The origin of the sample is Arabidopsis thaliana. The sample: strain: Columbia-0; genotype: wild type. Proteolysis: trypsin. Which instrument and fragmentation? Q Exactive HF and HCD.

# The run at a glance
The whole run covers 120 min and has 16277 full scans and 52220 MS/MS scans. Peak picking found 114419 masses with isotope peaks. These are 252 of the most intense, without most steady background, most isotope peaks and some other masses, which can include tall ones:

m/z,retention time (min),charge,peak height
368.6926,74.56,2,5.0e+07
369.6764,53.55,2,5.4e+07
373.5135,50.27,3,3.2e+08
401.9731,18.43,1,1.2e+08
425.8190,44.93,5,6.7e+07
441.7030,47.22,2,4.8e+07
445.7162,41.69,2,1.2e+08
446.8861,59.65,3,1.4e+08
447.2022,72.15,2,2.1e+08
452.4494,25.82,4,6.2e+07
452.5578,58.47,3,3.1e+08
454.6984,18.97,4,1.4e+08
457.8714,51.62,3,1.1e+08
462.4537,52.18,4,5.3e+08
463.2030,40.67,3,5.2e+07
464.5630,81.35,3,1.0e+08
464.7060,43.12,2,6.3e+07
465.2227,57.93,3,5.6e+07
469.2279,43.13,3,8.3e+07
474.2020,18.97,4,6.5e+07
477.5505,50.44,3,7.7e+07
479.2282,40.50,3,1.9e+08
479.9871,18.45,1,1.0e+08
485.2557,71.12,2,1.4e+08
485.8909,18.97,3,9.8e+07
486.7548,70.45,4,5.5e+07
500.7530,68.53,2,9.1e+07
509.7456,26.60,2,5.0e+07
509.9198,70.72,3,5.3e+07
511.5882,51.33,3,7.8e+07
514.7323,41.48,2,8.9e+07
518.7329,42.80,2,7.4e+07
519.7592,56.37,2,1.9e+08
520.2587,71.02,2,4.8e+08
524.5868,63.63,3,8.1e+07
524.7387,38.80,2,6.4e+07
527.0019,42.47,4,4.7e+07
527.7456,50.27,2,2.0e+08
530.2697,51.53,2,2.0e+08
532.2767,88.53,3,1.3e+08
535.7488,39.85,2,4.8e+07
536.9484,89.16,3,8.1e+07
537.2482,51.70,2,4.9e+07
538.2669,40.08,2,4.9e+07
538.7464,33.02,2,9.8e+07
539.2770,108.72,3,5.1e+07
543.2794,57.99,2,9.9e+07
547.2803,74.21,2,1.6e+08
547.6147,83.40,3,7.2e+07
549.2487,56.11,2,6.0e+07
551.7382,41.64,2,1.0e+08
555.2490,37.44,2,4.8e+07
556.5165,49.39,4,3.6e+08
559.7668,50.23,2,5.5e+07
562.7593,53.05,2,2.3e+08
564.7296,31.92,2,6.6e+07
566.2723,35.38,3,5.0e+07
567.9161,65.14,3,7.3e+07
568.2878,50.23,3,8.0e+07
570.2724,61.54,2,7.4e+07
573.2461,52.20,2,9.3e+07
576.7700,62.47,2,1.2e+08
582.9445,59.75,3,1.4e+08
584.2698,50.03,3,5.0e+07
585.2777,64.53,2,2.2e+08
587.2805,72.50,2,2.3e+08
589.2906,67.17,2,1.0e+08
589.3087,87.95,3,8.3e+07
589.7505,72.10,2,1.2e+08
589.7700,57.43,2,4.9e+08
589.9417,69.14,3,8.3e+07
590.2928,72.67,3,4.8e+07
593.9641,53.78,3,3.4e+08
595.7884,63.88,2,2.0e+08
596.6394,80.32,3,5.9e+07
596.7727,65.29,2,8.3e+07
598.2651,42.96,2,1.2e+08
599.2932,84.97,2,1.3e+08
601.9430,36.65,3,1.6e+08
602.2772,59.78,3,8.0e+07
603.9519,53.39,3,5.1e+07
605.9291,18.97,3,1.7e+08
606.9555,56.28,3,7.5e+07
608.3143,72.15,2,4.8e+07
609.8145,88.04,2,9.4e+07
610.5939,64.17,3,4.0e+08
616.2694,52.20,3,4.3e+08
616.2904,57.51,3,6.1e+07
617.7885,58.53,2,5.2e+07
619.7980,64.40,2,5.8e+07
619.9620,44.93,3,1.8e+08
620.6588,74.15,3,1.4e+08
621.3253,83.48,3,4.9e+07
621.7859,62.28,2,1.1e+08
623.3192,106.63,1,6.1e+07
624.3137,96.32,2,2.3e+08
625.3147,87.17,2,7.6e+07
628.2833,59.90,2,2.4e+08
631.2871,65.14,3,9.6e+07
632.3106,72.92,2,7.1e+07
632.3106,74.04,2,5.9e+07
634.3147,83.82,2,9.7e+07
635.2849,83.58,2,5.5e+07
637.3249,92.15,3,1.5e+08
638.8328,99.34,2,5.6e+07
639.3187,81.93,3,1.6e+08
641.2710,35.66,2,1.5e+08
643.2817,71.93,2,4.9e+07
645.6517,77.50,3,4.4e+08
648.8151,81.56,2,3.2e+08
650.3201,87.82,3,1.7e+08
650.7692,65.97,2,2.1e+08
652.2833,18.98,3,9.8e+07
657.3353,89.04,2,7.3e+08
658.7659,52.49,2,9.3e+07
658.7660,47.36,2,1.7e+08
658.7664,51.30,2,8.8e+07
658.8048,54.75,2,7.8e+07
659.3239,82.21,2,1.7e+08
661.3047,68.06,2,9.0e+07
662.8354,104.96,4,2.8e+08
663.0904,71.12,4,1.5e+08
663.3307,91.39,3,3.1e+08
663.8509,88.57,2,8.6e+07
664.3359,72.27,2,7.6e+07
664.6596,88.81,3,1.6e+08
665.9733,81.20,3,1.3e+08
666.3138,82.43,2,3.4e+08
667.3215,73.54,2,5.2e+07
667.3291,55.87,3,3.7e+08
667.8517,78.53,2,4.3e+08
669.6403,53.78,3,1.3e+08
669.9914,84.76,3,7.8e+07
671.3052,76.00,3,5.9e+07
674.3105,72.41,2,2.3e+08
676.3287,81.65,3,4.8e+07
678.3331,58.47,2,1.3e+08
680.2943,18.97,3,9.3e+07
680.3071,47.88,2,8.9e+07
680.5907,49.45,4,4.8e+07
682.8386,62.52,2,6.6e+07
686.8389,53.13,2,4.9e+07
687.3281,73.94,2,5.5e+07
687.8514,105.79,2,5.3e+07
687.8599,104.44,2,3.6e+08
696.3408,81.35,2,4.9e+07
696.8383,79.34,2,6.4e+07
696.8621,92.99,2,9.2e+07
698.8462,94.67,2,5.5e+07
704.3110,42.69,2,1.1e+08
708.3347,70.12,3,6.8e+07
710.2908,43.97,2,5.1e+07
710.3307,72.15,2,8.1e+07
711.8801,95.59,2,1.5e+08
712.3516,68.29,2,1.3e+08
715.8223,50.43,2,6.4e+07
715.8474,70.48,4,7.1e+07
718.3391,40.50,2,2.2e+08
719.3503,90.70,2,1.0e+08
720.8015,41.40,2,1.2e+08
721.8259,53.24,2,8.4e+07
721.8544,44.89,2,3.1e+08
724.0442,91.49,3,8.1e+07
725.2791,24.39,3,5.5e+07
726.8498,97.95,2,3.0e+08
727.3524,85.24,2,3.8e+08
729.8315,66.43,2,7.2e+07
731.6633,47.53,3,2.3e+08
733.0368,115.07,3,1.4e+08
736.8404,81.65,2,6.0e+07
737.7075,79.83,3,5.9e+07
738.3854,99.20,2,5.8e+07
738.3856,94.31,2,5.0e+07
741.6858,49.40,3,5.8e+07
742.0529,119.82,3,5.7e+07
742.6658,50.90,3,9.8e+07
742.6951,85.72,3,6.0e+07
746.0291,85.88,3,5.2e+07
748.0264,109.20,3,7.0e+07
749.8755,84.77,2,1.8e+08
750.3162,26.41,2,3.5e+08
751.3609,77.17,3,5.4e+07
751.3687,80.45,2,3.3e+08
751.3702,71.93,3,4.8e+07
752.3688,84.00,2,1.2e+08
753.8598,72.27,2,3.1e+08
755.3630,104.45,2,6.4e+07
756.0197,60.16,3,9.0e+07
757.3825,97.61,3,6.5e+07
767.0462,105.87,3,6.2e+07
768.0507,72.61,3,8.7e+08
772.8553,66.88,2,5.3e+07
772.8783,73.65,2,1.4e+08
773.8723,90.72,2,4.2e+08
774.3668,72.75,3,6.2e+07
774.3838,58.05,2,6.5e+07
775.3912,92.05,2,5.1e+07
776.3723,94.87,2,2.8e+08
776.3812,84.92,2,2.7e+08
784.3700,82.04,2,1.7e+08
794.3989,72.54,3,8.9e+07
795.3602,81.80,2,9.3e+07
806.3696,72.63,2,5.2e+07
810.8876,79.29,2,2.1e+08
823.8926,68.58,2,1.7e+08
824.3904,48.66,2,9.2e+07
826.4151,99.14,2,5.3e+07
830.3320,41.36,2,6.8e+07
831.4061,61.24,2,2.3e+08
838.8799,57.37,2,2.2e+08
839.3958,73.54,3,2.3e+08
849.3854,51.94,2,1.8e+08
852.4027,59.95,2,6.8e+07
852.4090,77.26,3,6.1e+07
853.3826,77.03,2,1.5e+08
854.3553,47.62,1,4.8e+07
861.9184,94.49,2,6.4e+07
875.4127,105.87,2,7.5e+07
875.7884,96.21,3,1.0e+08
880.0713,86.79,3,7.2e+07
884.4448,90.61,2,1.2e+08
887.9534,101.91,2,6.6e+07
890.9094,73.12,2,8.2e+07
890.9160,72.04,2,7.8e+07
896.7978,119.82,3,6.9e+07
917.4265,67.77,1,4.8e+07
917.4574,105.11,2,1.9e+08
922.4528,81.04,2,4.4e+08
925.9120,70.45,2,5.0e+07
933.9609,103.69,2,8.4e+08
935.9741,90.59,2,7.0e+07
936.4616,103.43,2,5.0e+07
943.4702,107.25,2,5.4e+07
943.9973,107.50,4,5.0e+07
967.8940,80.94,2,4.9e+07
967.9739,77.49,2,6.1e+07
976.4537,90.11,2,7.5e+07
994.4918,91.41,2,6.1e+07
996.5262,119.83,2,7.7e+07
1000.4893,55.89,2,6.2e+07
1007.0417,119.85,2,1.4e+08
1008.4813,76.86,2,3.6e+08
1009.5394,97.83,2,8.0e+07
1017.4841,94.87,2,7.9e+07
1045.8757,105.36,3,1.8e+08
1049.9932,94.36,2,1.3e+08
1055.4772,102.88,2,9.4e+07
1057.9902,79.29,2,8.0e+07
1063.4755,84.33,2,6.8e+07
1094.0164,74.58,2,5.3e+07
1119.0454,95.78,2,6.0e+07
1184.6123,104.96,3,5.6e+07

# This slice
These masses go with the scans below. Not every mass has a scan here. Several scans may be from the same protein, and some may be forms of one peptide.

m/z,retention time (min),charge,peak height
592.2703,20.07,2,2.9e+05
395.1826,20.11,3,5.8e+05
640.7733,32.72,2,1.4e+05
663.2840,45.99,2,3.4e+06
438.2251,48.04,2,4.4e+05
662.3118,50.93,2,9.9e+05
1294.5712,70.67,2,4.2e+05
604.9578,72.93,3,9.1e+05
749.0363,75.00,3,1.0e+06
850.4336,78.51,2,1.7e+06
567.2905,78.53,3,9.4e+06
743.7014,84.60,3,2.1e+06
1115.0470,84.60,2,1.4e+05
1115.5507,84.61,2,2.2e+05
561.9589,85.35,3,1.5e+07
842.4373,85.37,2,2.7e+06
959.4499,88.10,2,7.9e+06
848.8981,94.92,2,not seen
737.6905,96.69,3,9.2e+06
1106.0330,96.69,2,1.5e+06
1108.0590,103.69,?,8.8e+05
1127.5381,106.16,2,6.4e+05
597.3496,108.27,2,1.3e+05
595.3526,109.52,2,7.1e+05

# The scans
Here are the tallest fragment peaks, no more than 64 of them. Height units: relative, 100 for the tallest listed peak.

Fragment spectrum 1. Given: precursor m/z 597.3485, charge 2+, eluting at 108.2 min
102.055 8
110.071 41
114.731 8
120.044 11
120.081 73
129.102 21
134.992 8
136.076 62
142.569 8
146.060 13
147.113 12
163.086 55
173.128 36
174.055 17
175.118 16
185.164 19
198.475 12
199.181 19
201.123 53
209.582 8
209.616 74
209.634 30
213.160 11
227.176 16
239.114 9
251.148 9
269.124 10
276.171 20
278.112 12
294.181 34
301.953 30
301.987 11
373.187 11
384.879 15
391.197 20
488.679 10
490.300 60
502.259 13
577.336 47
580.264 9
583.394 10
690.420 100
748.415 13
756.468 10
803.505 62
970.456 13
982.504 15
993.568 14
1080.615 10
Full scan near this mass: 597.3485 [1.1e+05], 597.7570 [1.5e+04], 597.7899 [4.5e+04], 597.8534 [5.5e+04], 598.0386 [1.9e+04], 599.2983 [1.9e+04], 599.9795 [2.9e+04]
Matches:
1. ISW[Trp->Kynurenin]ILSPVFK: 90%
Source protein: Phospholipase D delta (PLDDELTA, Q9C5Y0)
Explained peaks:
147.113  y1
294.181  y2
490.300  y4
577.336  y5
690.420  y6
803.505  y7
993.568  y8
1080.615  y9
201.123  b2
391.197  b3
129.102  y1-H2O
276.171  y2-H2O
373.187  b3-H2O
173.128  a2
199.181  internal-IL-CO
227.176  internal-IL
278.112  internal-SW[Trp->Kynurenin]
120.081  imm. F

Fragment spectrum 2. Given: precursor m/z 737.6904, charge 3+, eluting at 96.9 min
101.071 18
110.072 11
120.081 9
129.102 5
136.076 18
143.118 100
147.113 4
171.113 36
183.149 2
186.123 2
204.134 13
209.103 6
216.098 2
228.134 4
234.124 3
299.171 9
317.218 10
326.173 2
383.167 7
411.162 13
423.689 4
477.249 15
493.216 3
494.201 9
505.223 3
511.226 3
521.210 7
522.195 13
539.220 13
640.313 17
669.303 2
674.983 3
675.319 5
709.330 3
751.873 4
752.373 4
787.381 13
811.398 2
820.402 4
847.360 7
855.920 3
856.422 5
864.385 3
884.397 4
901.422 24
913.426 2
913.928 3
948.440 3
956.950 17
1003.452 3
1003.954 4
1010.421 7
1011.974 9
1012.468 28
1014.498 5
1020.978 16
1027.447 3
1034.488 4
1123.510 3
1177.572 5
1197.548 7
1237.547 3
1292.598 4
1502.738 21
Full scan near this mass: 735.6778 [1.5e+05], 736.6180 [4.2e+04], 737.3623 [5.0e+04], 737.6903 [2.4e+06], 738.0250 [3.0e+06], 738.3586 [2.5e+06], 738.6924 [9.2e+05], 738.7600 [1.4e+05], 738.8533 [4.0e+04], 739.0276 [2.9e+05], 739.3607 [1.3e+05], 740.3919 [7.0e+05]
Matches:
1. AVQSDAHPLDYLNFYC[Carbamidomethyl]LGK: 99%
Source protein: Phospholipase D delta (PLDDELTA, Q9C5Y0)
Explained peaks:
147.113  y1
204.134  y2
317.218  y3
477.249  y4
640.313  y5
787.381  y6
901.422  y7
1177.572  y9
1292.598  y10
1502.738  y12
751.873  y12^2
820.402  y13^2
855.920  y14^2
913.426  y15^2
956.950  y16^2
1020.978  y17^2
171.113  b2
299.171  b3
709.330  b7
1034.488  b10
1197.548  b11
129.102  y1-H2O
186.123  y2-H2O
884.397  y7-NH3
811.398  y13-H2O^2
948.440  y16-NH3^2
1011.974  y17-H2O^2
1012.468  y17-NH3^2
143.118  a2
209.103  internal-AH
216.098  internal-QS
228.134  internal-VQ
326.173  internal-PLD
411.162  internal-SDAH
101.071  imm. Q
110.072  imm. H
120.081  imm. F
136.076  imm. Y
752.373  y12^2 isotope
856.422  y14^2 isotope
913.928  y15^2 isotope

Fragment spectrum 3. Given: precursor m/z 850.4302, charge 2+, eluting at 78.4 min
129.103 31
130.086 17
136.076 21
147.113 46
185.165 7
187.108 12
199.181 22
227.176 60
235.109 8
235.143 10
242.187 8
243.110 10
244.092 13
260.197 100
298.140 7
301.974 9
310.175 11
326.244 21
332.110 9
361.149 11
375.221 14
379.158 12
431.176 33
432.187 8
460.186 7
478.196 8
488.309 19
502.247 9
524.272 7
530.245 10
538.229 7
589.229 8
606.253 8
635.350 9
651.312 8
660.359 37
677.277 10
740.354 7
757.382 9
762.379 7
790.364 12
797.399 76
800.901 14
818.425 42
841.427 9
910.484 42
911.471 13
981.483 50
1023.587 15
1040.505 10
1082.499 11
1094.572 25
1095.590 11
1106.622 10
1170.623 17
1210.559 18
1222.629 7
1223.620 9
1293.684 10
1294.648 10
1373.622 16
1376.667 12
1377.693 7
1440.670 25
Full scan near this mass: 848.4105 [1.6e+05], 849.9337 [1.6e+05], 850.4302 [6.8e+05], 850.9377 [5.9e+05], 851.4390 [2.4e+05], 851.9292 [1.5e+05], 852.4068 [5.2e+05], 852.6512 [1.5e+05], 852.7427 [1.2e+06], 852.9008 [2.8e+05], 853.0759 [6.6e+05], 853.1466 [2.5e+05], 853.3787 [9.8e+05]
Matches:
1. VSEDVM[Oxidation]LLHGDLDLK: 99%
Source protein: Phospholipase D delta (PLDDELTA, Q9C5Y0)
Explained peaks:
147.113  y1
260.197  y2
375.221  y3
488.309  y4
660.359  y6
1023.587  y9
1170.623  y10
635.350  y11^2
757.382  y13^2
800.901  y14^2
187.108  b2
431.176  b4
530.245  b5
677.277  b6
790.364  b7
1040.505  b9
1440.670  b13
129.103  y1-H2O
130.086  y1-NH3
242.187  y2-H2O
1106.622  y10-CH4SO
298.140  b3-H2O
1376.667  b13-CH4SO
502.247  a5
841.427  prec-H2O^2
332.110  internal-SED
Further peaks fit a co-eluting peptide: ILVYGATYGGELEDAK (2+, m/z 849.93): b2 227.176, b3 326.244, y10 1082.499, y12 1210.559, y13 1373.622

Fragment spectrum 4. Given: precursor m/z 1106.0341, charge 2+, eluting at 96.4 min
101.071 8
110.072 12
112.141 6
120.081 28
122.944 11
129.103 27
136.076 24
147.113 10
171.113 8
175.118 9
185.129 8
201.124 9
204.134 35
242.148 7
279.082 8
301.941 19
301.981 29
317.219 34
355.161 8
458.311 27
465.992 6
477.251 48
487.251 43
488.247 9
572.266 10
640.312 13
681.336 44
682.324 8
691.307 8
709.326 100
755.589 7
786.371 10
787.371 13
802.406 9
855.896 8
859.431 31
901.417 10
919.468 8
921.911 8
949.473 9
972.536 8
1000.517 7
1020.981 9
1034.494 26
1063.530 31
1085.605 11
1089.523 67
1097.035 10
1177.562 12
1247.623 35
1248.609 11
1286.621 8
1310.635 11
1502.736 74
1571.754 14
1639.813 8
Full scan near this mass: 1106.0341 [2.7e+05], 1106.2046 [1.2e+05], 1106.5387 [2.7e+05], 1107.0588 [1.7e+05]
The same neutral mass as scan 2, at another charge and at about the same time. Shared peaks include scan 2's y3, y4, y5, y6, y7, y9, y12 and y17^2.
Matches:
1. AVQSDAHPLDYLNFYC[Carbamidomethyl]LGK: 99%
Source protein: Phospholipase D delta (PLDDELTA, Q9C5Y0)
Explained peaks:
147.113  y1
204.134  y2
317.219  y3
477.251  y4
640.312  y5
787.371  y6
901.417  y7
1177.562  y9
1502.736  y12
1639.813  y13
1020.981  y17^2
171.113  b2
572.266  b6
709.326  b7
919.468  b9
1034.494  b10
1310.635  b12
1571.754  b14
786.371  b14^2
129.103  y1-H2O
691.307  b7-H2O
1097.035  prec-H2O^2
101.071  imm. Q
110.072  imm. H
120.081  imm. F
136.076  imm. Y

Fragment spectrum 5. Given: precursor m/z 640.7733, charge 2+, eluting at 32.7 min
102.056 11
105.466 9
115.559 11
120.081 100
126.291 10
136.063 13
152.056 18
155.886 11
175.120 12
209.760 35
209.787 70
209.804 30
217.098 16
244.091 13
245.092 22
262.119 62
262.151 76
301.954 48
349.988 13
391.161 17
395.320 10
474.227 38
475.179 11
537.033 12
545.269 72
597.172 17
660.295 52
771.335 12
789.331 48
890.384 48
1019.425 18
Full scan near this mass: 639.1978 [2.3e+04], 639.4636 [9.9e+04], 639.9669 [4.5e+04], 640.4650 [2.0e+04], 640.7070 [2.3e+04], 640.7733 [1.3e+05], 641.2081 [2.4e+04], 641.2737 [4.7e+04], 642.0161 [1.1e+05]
Matches:
1. FNETEDAPDSR: 99%
Source protein: Nuclear pore complex protein NUP88 (NUP88, Q9FFK6)
Explained peaks:
175.120  y1
262.151  y2
474.227  y4
545.269  y5
660.295  y6
789.331  y7
890.384  y8
1019.425  y9
262.119  b2
391.161  b3
771.335  y7-H2O
245.092  b2-NH3
475.179  b4-NH3
244.091  internal-NE
102.056  imm. E
120.081  imm. F

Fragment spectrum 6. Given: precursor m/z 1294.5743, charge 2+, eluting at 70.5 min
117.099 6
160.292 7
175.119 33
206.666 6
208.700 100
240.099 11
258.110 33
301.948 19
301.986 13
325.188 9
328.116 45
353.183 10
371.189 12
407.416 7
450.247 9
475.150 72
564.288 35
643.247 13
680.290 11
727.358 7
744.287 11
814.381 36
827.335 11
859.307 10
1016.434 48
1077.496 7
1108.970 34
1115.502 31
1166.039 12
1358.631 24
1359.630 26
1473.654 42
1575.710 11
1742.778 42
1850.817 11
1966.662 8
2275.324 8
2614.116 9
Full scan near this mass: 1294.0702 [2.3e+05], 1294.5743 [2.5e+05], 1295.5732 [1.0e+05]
Matches:
1. EQLPDDM[Oxidation]PATN[Deamidated]GSVVSDSYNFQR with an M+1 precursor: 90%
Source protein: Phospholipase D delta (PLDDELTA, Q9C5Y0)
Explained peaks:
175.119  y1
450.247  y3
564.288  y4
727.358  y5
814.381  y6
1016.434  y8
1115.502  y9
1358.631  y12
1473.654  y13
1742.778  y16
1108.970  y20^2
258.110  b2
371.189  b3
240.099  b2-H2O
353.183  b3-H2O
680.290  b6-H2O
827.335  b7-H2O
328.116  internal-PDD
475.150  internal-PDDM[Oxidation]
1359.630  y12 isotope

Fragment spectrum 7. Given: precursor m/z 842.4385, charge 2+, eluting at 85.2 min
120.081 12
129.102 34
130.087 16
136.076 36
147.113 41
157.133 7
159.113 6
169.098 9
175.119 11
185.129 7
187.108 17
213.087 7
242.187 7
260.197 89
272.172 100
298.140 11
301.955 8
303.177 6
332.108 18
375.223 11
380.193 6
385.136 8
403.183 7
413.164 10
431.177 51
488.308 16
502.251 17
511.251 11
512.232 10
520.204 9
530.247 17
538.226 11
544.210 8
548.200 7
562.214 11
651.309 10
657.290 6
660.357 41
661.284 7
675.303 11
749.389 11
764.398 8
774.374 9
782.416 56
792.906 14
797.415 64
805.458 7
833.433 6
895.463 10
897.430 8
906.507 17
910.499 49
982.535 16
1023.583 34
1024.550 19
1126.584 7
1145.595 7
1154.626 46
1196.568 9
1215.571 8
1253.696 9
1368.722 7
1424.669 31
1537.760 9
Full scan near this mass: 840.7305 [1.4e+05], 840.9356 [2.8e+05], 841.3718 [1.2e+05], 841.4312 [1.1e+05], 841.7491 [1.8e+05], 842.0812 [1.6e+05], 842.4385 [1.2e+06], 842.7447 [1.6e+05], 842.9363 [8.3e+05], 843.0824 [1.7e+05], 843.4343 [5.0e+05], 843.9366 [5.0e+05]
Compared with scan 3, the neutral mass is about 15.98 Da lighter. Recurring here: that scan's b4, b5, y1, y2, y3, y4, y6 and y9. Moved by the same mass, divided by the ion's charge: scan 3's b6 to 661.284, b7 to 774.374, b13 to 1424.669, y10 to 1154.626, y13^2 to 749.389.
Matches:
1. VSEDVMLLHGDLDLK: 99%
Source protein: Phospholipase D delta (PLDDELTA, Q9C5Y0)
Explained peaks:
147.113  y1
260.197  y2
375.223  y3
488.308  y4
660.357  y6
797.415  y7
910.499  y8
1023.583  y9
1154.626  y10
1253.696  y11
1368.722  y12
749.389  y13^2
792.906  y14^2
187.108  b2
431.177  b4
530.247  b5
661.284  b6
774.374  b7
1196.568  b11
1424.669  b13
1537.760  b14
129.102  y1-H2O
130.087  y1-NH3
242.187  y2-H2O
169.098  b2-H2O
298.140  b3-H2O
413.164  b4-H2O
512.232  b5-H2O
159.113  a2
403.183  a4
502.251  a5
833.433  prec-H2O^2
332.108  internal-SED

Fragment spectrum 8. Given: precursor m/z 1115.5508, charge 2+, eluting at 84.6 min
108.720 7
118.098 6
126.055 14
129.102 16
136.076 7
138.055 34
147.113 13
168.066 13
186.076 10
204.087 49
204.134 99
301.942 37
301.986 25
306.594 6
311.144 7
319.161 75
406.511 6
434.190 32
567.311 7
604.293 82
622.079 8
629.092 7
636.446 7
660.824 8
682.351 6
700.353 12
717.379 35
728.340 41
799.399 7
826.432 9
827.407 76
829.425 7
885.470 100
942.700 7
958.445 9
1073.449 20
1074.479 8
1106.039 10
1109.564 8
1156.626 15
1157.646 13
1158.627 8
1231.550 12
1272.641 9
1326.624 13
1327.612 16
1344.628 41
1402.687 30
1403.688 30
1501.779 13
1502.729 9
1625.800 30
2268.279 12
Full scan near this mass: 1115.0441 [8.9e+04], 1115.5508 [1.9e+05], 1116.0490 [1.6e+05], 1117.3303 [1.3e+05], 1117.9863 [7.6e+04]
Matches:
1. LYQDAHVMDGTLPAIGLDN[Deamidated]GK with an M+1 precursor: 90%
Source protein: Phospholipase D delta (PLDDELTA, Q9C5Y0)
Explained peaks:
147.113  y1
204.134  y2
319.161  y3
434.190  y4
604.293  y6
717.379  y7
885.470  y9
1156.626  y12
1402.687  y14
728.340  b6
827.407  b7
958.445  b8
1231.550  b11
1344.628  b12
1625.800  b15
129.102  y1-H2O
700.353  y7-NH3
1326.624  b12-H2O
1327.612  b12-NH3
1106.039  prec-H2O^2
567.311  internal-PAIGLD
136.076  imm. Y
1403.688  y14 isotope

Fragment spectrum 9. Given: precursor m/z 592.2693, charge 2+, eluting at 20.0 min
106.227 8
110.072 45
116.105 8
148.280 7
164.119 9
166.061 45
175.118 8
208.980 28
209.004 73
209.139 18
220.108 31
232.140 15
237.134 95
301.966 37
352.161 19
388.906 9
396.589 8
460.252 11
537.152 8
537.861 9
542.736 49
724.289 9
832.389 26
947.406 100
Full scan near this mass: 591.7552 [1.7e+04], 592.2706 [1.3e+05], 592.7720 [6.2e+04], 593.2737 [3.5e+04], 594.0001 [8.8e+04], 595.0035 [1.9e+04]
Matches:
1. VHDEQDVEGR: 99%
Source protein: Major facilitator superfamily protein (MFS1, Q9SW40)
Explained peaks:
175.118  y1
232.140  y2
460.252  y4
947.406  y8
542.736  y9^2
237.134  b2
352.161  b3
724.289  b6
209.139  a2
110.072  imm. H

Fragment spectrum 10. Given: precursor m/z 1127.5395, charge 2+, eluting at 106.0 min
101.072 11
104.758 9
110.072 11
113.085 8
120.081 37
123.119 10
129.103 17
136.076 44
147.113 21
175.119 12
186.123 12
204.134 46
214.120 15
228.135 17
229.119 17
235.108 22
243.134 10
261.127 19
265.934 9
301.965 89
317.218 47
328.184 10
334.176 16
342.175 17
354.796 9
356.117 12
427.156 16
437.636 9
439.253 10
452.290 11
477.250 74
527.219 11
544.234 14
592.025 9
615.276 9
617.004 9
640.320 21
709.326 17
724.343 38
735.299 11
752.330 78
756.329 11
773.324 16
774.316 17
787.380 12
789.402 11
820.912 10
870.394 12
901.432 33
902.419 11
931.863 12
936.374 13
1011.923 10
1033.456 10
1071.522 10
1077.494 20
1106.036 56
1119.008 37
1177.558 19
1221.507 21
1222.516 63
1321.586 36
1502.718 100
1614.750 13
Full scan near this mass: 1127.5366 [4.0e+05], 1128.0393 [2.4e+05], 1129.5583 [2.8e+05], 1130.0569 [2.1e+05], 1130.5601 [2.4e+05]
Relative to scan 4, this peptide measures about 43.01 Da heavier. Recurring here: that scan's y2, y3, y4, y5, y6, y7, y9 and y12. Shifted by that mass: that scan's b2 to 214.120, b6 to 615.276, b7 to 752.330, b10 to 1077.494, b14 to 1614.750.
Matches:
1. [Carbamyl]-AVQSDAHPLDYLNFYC[Carbamidomethyl]LGK: 70%
Source protein: Phospholipase D delta (PLDDELTA, Q9C5Y0), if the peptide is right
Explained peaks:
147.113  y1
204.134  y2
317.218  y3
477.250  y4
640.320  y5
787.380  y6
901.432  y7
1177.558  y9
1502.718  y12
214.120  b2
342.175  b3
544.234  b5
615.276  b6
752.330  b7
1077.494  b10
1614.750  b14
129.103  y1-H2O
527.219  b5-NH3
735.299  b7-NH3
186.123  a2
1119.008  prec-NH3^2
228.135  internal-VQ
229.119  internal-LD
101.072  imm. Q
110.072  imm. H
120.081  imm. F
136.076  imm. Y

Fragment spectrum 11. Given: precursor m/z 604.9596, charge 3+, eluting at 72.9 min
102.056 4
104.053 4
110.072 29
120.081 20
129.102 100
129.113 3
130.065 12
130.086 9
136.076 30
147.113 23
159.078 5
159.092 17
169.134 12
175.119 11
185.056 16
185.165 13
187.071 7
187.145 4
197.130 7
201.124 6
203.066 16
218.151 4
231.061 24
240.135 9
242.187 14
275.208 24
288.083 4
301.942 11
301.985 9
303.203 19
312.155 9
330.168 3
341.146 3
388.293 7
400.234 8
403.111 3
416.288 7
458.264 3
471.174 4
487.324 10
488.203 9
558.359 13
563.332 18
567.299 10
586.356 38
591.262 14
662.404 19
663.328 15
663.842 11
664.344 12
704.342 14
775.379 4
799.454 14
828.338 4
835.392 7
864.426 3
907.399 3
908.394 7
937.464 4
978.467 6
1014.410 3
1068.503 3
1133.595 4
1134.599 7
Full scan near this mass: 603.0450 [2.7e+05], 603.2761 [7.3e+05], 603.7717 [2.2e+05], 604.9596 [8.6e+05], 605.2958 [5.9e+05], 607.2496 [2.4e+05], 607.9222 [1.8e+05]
Matches:
1. KEDDPENWHVQIFR: 90%
Source protein: Phospholipase D delta (PLDDELTA, Q9C5Y0)
Explained peaks:
175.119  y1
563.332  y4
662.404  y5
799.454  y6
400.234  y6^2
663.328  y10^2
488.203  b4
828.338  b7
1014.410  b8
240.135  b2-H2O
471.174  b4-NH3
341.146  internal-PEN
102.056  imm. E
110.072  imm. H
120.081  imm. F
129.113  imm. R
159.092  imm. W

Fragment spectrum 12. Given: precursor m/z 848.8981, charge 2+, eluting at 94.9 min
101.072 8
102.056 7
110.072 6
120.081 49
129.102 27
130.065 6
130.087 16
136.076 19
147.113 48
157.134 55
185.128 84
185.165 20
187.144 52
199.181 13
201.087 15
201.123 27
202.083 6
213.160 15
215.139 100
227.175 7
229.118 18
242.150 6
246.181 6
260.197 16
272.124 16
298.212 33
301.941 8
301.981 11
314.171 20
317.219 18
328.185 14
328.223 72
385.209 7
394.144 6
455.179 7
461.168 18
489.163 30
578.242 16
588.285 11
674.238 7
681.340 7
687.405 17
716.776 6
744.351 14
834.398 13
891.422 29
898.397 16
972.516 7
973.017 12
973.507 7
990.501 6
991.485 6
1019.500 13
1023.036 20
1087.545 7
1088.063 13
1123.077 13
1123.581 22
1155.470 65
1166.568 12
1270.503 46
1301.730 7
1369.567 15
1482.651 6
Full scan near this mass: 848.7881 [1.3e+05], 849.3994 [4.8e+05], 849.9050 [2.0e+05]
Matches:
1. SGGLDEFVGQMDAIEK with an M+1 precursor: 65%
Source protein: Pyridine nucleotide-disulfide oxidoreductase domain-containing protein 2 (AT9943_LOCUS21735, A0A7G2FJC2), if the peptide is right
Explained peaks:
147.113  y1
834.398  y7
891.422  y8
990.501  y9
202.083  b3
129.102  y1-H2O
130.087  y1-NH3
101.072  imm. Q
102.056  imm. E
120.081  imm. F

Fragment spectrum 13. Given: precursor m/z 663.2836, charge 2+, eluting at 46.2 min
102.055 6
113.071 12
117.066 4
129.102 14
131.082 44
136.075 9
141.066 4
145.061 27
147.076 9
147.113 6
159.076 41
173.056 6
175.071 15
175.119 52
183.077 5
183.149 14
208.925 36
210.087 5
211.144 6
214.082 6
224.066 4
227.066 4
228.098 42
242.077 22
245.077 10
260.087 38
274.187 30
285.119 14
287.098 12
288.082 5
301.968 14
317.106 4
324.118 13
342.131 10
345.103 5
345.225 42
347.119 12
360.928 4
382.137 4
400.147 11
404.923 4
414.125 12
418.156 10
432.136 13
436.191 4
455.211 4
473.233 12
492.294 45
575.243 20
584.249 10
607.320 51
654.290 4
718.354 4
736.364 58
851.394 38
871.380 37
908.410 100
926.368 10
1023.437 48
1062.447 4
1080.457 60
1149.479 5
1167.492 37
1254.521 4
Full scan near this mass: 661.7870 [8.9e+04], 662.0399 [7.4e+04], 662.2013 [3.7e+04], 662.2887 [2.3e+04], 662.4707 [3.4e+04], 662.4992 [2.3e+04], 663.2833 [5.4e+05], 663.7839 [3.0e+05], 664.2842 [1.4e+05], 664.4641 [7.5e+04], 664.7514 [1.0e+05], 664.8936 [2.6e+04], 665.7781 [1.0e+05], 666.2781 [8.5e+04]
Matches:
1. ASSGDGDEDFAVR: 99%
Source protein: Nuclear pore complex protein NUP88 (NUP88, Q9FFK6)
Explained peaks:
175.119  y1
274.187  y2
345.225  y3
492.294  y4
607.320  y5
736.364  y6
851.394  y7
908.410  y8
1023.437  y9
1080.457  y10
1167.492  y11
584.249  y11^2
1254.521  y12
159.076  b2
418.156  b5
718.354  y6-H2O
1062.447  y10-H2O
1149.479  y11-H2O
575.243  y11-H2O^2
141.066  b2-H2O
228.098  b3-H2O
285.119  b4-H2O
400.147  b5-H2O
131.082  a2
117.066  internal-SG-CO
145.061  internal-SG
147.076  internal-SS-CO
173.056  internal-GD
175.071  internal-SS
227.066  internal-DE-H2O
242.077  internal-SGD-H2O
245.077  internal-DE
260.087  internal-SGD
288.082  internal-DGD
345.103  internal-GDGD
347.119  internal-SSGD
102.055  imm. E

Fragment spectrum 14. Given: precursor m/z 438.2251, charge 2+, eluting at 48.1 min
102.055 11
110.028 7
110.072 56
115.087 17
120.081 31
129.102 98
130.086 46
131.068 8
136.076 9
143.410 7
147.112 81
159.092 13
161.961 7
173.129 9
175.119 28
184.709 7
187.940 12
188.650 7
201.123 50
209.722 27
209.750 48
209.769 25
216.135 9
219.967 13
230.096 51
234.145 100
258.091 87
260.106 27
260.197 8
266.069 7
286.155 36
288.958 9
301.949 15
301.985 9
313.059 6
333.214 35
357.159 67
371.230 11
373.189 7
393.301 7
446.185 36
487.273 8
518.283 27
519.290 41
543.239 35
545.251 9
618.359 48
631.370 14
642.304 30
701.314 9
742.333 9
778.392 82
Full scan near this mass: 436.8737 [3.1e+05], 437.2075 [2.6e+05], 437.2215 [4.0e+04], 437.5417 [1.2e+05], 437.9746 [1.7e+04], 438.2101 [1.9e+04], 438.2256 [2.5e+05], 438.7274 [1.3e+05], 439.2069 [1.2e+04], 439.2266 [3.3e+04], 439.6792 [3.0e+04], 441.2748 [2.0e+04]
Matches:
1. PC[Carbamidomethyl]VWVSK: 99%
Source protein: Phospholipase D delta (PLDDELTA, Q9C5Y0)
Explained peaks:
147.112  y1
234.145  y2
333.214  y3
519.290  y4
618.359  y5
778.392  y6
258.091  b2
357.159  b3
543.239  b4
642.304  b5
129.102  y1-H2O
130.086  y1-NH3
216.135  y2-H2O
230.096  a2
260.106  internal-C[Carbamidomethyl]V
286.155  internal-VW
373.189  internal-WVS
446.185  internal-C[Carbamidomethyl]VW
545.251  internal-C[Carbamidomethyl]VWV
159.092  imm. W

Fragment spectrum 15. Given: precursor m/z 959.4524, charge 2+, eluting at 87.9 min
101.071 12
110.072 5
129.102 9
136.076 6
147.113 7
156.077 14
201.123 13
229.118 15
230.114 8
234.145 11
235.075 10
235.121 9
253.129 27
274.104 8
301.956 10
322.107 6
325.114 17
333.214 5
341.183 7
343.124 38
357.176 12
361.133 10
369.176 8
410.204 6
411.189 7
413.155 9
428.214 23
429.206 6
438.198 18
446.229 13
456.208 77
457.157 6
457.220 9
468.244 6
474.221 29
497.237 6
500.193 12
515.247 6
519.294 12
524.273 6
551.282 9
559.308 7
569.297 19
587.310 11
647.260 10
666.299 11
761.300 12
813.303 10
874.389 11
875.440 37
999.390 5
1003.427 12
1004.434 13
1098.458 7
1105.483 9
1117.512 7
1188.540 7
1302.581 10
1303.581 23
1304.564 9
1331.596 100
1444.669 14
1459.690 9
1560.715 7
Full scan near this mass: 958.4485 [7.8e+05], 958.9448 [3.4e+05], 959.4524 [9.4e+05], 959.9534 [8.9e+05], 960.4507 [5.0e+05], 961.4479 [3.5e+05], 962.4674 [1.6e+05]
Relative to scan 14, this peptide measures about 1042.45 Da heavier. The peaks in common include that scan's y1, y2, y3 and y4.
Matches:
1. DGTSIIPEDDPC[Carbamidomethyl]VWVSK: 99%
Source protein: Phospholipase D delta (PLDDELTA, Q9C5Y0)
Explained peaks:
147.113  y1
234.145  y2
333.214  y3
519.294  y4
875.440  y7
1331.596  y11
666.299  y11^2
1444.669  y12
274.104  b3
361.133  b4
474.221  b5
587.310  b6
129.102  y1-H2O
343.124  b4-H2O
456.208  b5-H2O
569.297  b6-H2O
446.229  a5
559.308  a6
201.123  internal-SI
457.157  internal-PEDD

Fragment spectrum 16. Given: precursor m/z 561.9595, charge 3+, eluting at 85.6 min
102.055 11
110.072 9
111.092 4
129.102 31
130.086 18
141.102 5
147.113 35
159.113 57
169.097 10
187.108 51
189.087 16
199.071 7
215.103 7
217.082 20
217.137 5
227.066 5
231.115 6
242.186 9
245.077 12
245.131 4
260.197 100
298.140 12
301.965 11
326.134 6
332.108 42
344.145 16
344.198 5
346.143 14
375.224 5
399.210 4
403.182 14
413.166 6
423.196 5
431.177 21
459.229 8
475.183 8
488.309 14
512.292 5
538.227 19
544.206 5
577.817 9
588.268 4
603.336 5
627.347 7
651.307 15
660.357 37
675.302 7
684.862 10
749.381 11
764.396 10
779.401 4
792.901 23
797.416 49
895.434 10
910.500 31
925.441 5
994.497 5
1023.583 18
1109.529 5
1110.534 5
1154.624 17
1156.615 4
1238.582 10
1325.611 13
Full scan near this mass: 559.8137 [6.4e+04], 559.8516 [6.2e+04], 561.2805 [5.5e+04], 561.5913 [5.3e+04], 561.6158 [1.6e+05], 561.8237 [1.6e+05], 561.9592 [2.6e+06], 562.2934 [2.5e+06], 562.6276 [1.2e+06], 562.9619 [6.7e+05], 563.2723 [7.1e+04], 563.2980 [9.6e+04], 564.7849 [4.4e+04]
Same neutral mass as scan 7, at another charge and at about the same time. The peaks in common include scan 7's y4, y6, y7, y8, y9, y10, y13^2 and y14^2.
Matches:
1. VSEDVMLLHGDLDLK: 99%
Source protein: Phospholipase D delta (PLDDELTA, Q9C5Y0)
Explained peaks:
147.113  y1
260.197  y2
375.224  y3
488.309  y4
603.336  y5
660.357  y6
797.416  y7
399.210  y7^2
910.500  y8
1023.583  y9
512.292  y9^2
1154.624  y10
577.817  y10^2
627.347  y11^2
684.862  y12^2
749.381  y13^2
792.901  y14^2
187.108  b2
431.177  b4
129.102  y1-H2O
130.086  y1-NH3
242.186  y2-H2O
779.401  y7-H2O
169.097  b2-H2O
298.140  b3-H2O
413.166  b4-H2O
159.113  a2
403.182  a4
189.087  internal-SE-CO
199.071  internal-SE-H2O
215.103  internal-DV
217.082  internal-SE
217.137  internal-ML-CO
227.066  internal-ED-H2O
231.115  internal-VM
245.077  internal-ED
245.131  internal-ML
326.134  internal-EDV-H2O
332.108  internal-SED
344.145  internal-EDV
344.198  internal-VML
346.143  internal-DVM
423.196  internal-LHGD
459.229  internal-DVML
475.183  internal-EDVM
102.055  imm. E
110.072  imm. H

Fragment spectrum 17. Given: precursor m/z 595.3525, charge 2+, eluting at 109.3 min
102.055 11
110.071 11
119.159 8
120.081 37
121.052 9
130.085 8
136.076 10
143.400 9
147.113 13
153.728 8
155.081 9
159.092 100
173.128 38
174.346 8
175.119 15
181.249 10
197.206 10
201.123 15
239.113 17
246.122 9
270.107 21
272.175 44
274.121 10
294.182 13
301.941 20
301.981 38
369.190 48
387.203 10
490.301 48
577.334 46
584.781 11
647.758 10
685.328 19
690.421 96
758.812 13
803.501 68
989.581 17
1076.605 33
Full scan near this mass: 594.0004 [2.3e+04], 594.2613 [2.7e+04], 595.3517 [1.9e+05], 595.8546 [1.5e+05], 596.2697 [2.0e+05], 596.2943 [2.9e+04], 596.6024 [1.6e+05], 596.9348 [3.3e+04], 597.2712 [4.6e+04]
Compared with scan 1, this peptide measures about 3.99 Da lighter. Shared peaks include that scan's b2, y1, y2, y4, y5, y6 and y7. Shifted by that mass: scan 1's b3 to 387.203, y8 to 989.581, y9 to 1076.605.
Matches:
1. ISWILSPVFK: 99%
Source protein: Phospholipase D delta (PLDDELTA, Q9C5Y0)
Explained peaks:
147.113  y1
294.182  y2
490.301  y4
577.334  y5
690.421  y6
803.501  y7
989.581  y8
1076.605  y9
201.123  b2
387.203  b3
130.085  y1-NH3
369.190  b3-H2O
173.128  a2
246.122  internal-SW-CO
274.121  internal-SW
120.081  imm. F
159.092  imm. W

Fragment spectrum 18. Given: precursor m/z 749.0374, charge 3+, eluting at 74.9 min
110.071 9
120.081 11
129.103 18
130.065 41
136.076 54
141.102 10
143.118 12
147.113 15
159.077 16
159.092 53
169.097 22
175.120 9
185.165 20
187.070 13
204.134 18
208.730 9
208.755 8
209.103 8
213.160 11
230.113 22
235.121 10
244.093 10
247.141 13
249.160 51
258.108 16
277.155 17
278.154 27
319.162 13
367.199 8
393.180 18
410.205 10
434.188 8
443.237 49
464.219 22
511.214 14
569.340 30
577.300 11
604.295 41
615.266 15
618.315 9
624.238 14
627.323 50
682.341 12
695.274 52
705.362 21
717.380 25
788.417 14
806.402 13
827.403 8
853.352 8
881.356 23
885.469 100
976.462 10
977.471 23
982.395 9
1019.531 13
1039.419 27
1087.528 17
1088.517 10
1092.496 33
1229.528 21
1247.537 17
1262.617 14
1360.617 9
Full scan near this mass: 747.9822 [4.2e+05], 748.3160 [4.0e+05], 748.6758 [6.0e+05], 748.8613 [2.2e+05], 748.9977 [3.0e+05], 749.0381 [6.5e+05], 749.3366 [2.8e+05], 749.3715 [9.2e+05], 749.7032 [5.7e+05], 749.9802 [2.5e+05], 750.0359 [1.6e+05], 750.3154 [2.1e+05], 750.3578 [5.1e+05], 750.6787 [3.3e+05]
Matches:
1. LYQDAHVM[Oxidation]DGTLPAIGLDN[Deamidated]GK: 99%
Source protein: Phospholipase D delta (PLDDELTA, Q9C5Y0)
Explained peaks:
147.113  y1
204.134  y2
319.162  y3
434.188  y4
604.295  y6
717.380  y7
788.417  y8
885.469  y9
443.237  y9^2
277.155  b2
827.403  b7
1247.537  b11
1360.617  b12
129.103  y1-H2O
627.323  y13-H2O^2
976.462  y19-NH3^2
1229.528  b11-H2O
615.266  b11-H2O^2
249.160  a2
141.102  internal-PA-CO
159.077  internal-GT
169.097  internal-PA
187.070  internal-DA
209.103  internal-AH
244.093  internal-QD
110.071  imm. H
136.076  imm. Y

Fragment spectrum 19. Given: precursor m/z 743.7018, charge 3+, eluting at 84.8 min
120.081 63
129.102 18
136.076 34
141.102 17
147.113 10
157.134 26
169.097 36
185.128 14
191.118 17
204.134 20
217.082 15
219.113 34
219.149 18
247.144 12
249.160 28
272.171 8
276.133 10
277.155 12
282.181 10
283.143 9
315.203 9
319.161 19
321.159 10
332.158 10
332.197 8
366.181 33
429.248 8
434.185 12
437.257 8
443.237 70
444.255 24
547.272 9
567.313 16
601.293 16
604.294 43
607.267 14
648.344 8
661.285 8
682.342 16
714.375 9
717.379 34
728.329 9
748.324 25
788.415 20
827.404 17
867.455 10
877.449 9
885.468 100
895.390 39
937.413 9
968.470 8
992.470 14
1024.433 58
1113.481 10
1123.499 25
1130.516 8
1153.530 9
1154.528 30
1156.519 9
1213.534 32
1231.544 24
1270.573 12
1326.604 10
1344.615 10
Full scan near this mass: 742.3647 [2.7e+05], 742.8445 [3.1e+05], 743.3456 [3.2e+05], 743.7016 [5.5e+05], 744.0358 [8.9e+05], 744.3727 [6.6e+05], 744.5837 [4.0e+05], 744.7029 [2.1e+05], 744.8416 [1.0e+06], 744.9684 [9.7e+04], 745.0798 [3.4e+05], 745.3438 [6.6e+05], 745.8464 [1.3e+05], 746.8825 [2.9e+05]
Against scan 18, the neutral mass is about 16.01 Da lighter. Recurring here: scan 18's y2, y3, y4, y6, y7, y8, y9 and y9^2. Moved by the same mass: scan 18's b11 to 1231.544, b12 to 1344.615.
Matches:
1. LYQDAHVMDGTLPAIGLDN[Deamidated]GK: 99%
Source protein: Phospholipase D delta (PLDDELTA, Q9C5Y0)
Explained peaks:
147.113  y1
204.134  y2
319.161  y3
434.185  y4
547.272  y5
604.294  y6
717.379  y7
788.415  y8
885.468  y9
443.237  y9^2
277.155  b2
728.329  b6
827.404  b7
1231.544  b11
1344.615  b12
129.102  y1-H2O
867.455  y9-H2O
1213.534  b11-H2O
607.267  b11-H2O^2
1326.604  b12-H2O
249.160  a2
141.102  internal-PA-CO
157.134  internal-AI-CO
169.097  internal-PA
185.128  internal-AI
282.181  internal-LPA
567.313  internal-PAIGLD
136.076  imm. Y

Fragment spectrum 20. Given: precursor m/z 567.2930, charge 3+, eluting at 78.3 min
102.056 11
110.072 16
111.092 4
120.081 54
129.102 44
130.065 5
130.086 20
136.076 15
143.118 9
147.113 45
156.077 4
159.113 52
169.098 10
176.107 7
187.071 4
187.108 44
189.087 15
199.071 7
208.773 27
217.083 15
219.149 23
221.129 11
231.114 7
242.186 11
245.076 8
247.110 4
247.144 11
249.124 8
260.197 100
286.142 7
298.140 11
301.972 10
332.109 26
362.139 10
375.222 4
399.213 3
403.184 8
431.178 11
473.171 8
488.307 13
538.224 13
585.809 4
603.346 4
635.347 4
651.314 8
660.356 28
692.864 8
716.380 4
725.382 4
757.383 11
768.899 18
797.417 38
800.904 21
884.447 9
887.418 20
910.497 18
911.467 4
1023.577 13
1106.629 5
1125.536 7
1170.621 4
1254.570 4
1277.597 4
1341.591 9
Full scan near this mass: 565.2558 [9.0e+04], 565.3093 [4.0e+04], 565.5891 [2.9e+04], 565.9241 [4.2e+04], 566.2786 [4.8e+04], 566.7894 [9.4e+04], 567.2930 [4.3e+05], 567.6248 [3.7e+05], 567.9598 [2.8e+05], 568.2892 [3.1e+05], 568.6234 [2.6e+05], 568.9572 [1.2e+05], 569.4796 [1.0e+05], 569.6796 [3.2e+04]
The same neutral mass as scan 3, in a different charge state and at about the same time. Shared peaks include scan 3's y3, y4, y6, y9, y10, y11^2, y13^2 and y14^2.
Matches:
1. VSEDVM[Oxidation]LLHGDLDLK: 99%
Source protein: Phospholipase D delta (PLDDELTA, Q9C5Y0)
Explained peaks:
147.113  y1
260.197  y2
375.222  y3
488.307  y4
660.356  y6
797.417  y7
399.213  y7^2
910.497  y8
1023.577  y9
1170.621  y10
585.809  y10^2
635.347  y11^2
692.864  y12^2
757.383  y13^2
800.904  y14^2
187.108  b2
431.178  b4
129.102  y1-H2O
130.086  y1-NH3
242.186  y2-H2O
603.346  y11-CH4SO^2
725.382  y13-CH4SO^2
768.899  y14-CH4SO^2
169.098  b2-H2O
298.140  b3-H2O
159.113  a2
403.184  a4
189.087  internal-SE-CO
199.071  internal-SE-H2O
217.083  internal-SE
245.076  internal-ED
247.110  internal-VM[Oxidation]
286.142  internal-GDL
332.109  internal-SED
362.139  internal-DVM[Oxidation]
102.056  imm. E
110.072  imm. H

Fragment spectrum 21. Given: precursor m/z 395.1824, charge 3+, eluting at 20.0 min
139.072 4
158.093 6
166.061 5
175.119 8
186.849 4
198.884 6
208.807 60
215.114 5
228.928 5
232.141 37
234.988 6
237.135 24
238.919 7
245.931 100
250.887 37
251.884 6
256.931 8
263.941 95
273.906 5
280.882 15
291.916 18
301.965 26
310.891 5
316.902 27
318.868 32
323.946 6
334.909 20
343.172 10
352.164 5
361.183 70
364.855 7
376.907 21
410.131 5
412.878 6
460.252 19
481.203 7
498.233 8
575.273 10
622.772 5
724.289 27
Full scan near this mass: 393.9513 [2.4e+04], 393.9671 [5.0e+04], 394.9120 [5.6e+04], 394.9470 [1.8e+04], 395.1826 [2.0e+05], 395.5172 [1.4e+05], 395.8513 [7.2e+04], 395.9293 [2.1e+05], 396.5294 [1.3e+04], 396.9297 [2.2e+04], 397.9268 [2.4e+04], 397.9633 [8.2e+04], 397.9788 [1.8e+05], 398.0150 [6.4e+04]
Same neutral mass as scan 9, in a different charge state and at about the same time. Shared peaks include that scan's b2, b3, b6, y1, y2 and y4.
Matches:
1. VHDEQDVEGR: 99%
Source protein: Major facilitator superfamily protein (MFS1, Q9SW40)
Explained peaks:
175.119  y1
232.141  y2
361.183  y3
460.252  y4
575.273  y5
237.135  b2
352.164  b3
481.203  b4
724.289  b6
158.093  y1-NH3
215.114  y2-NH3
343.172  y3-H2O

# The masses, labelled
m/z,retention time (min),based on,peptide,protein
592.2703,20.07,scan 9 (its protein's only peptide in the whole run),VHDEQDVEGR,MFS1 (rests on one peptide)
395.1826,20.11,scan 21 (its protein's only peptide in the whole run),VHDEQDVEGR,MFS1 (rests on one peptide)
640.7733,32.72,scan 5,FNETEDAPDSR,NUP88
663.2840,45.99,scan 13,ASSGDGDEDFAVR,NUP88
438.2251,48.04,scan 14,PC[Carbamidomethyl]VWVSK,PLDDELTA
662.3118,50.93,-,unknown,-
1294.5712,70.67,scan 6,EQLPDDM[Oxidation]PATN[Deamidated]GSVVSDSYNFQR with an M+1 precursor,PLDDELTA
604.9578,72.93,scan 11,KEDDPENWHVQIFR,PLDDELTA
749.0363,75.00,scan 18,LYQDAHVM[Oxidation]DGTLPAIGLDN[Deamidated]GK,PLDDELTA
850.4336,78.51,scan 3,VSEDVM[Oxidation]LLHGDLDLK,PLDDELTA
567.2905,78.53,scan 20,VSEDVM[Oxidation]LLHGDLDLK,PLDDELTA
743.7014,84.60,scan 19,LYQDAHVMDGTLPAIGLDN[Deamidated]GK,PLDDELTA
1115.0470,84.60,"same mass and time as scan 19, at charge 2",LYQDAHVMDGTLPAIGLDN[Deamidated]GK,PLDDELTA
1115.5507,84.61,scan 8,LYQDAHVMDGTLPAIGLDN[Deamidated]GK with an M+1 precursor,PLDDELTA
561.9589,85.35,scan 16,VSEDVMLLHGDLDLK,PLDDELTA
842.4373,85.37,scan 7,VSEDVMLLHGDLDLK,PLDDELTA
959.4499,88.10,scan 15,DGTSIIPEDDPC[Carbamidomethyl]VWVSK,PLDDELTA
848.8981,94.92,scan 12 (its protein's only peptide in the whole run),SGGLDEFVGQMDAIEK with an M+1 precursor (uncertain),"Pyridine nucleotide-disulfide oxidoreductase domain-containing protein 2 (A0A7G2FJC2), if the peptide is right (rests on one peptide)"
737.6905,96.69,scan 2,AVQSDAHPLDYLNFYC[Carbamidomethyl]LGK,PLDDELTA
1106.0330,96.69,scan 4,AVQSDAHPLDYLNFYC[Carbamidomethyl]LGK,PLDDELTA
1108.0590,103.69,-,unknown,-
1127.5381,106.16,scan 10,[Carbamyl]-AVQSDAHPLDYLNFYC[Carbamidomethyl]LGK (uncertain),"PLDDELTA, if the peptide is right"
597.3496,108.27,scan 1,ISW[Trp->Kynurenin]ILSPVFK,PLDDELTA
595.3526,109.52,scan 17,ISWILSPVFK,PLDDELTA

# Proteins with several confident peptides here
- Scans 1, 2, 3, 4, 6, 7, 8, 11, 14, 15, 16, 17, 18, 19 and 20: 8 peptides of Phospholipase D delta (PLDDELTA, Q9C5Y0). These scans cover residues 5-19, 213-233, 492-501, 505-534, 670-688 and 690-712 of its 868 residues. Scan 10 may belong here too.
- Scans 5 and 13: 2 peptides of Nuclear pore complex protein NUP88 (NUP88, Q9FFK6). These scans cover residues 5-15 and 335-347 of its 810 residues.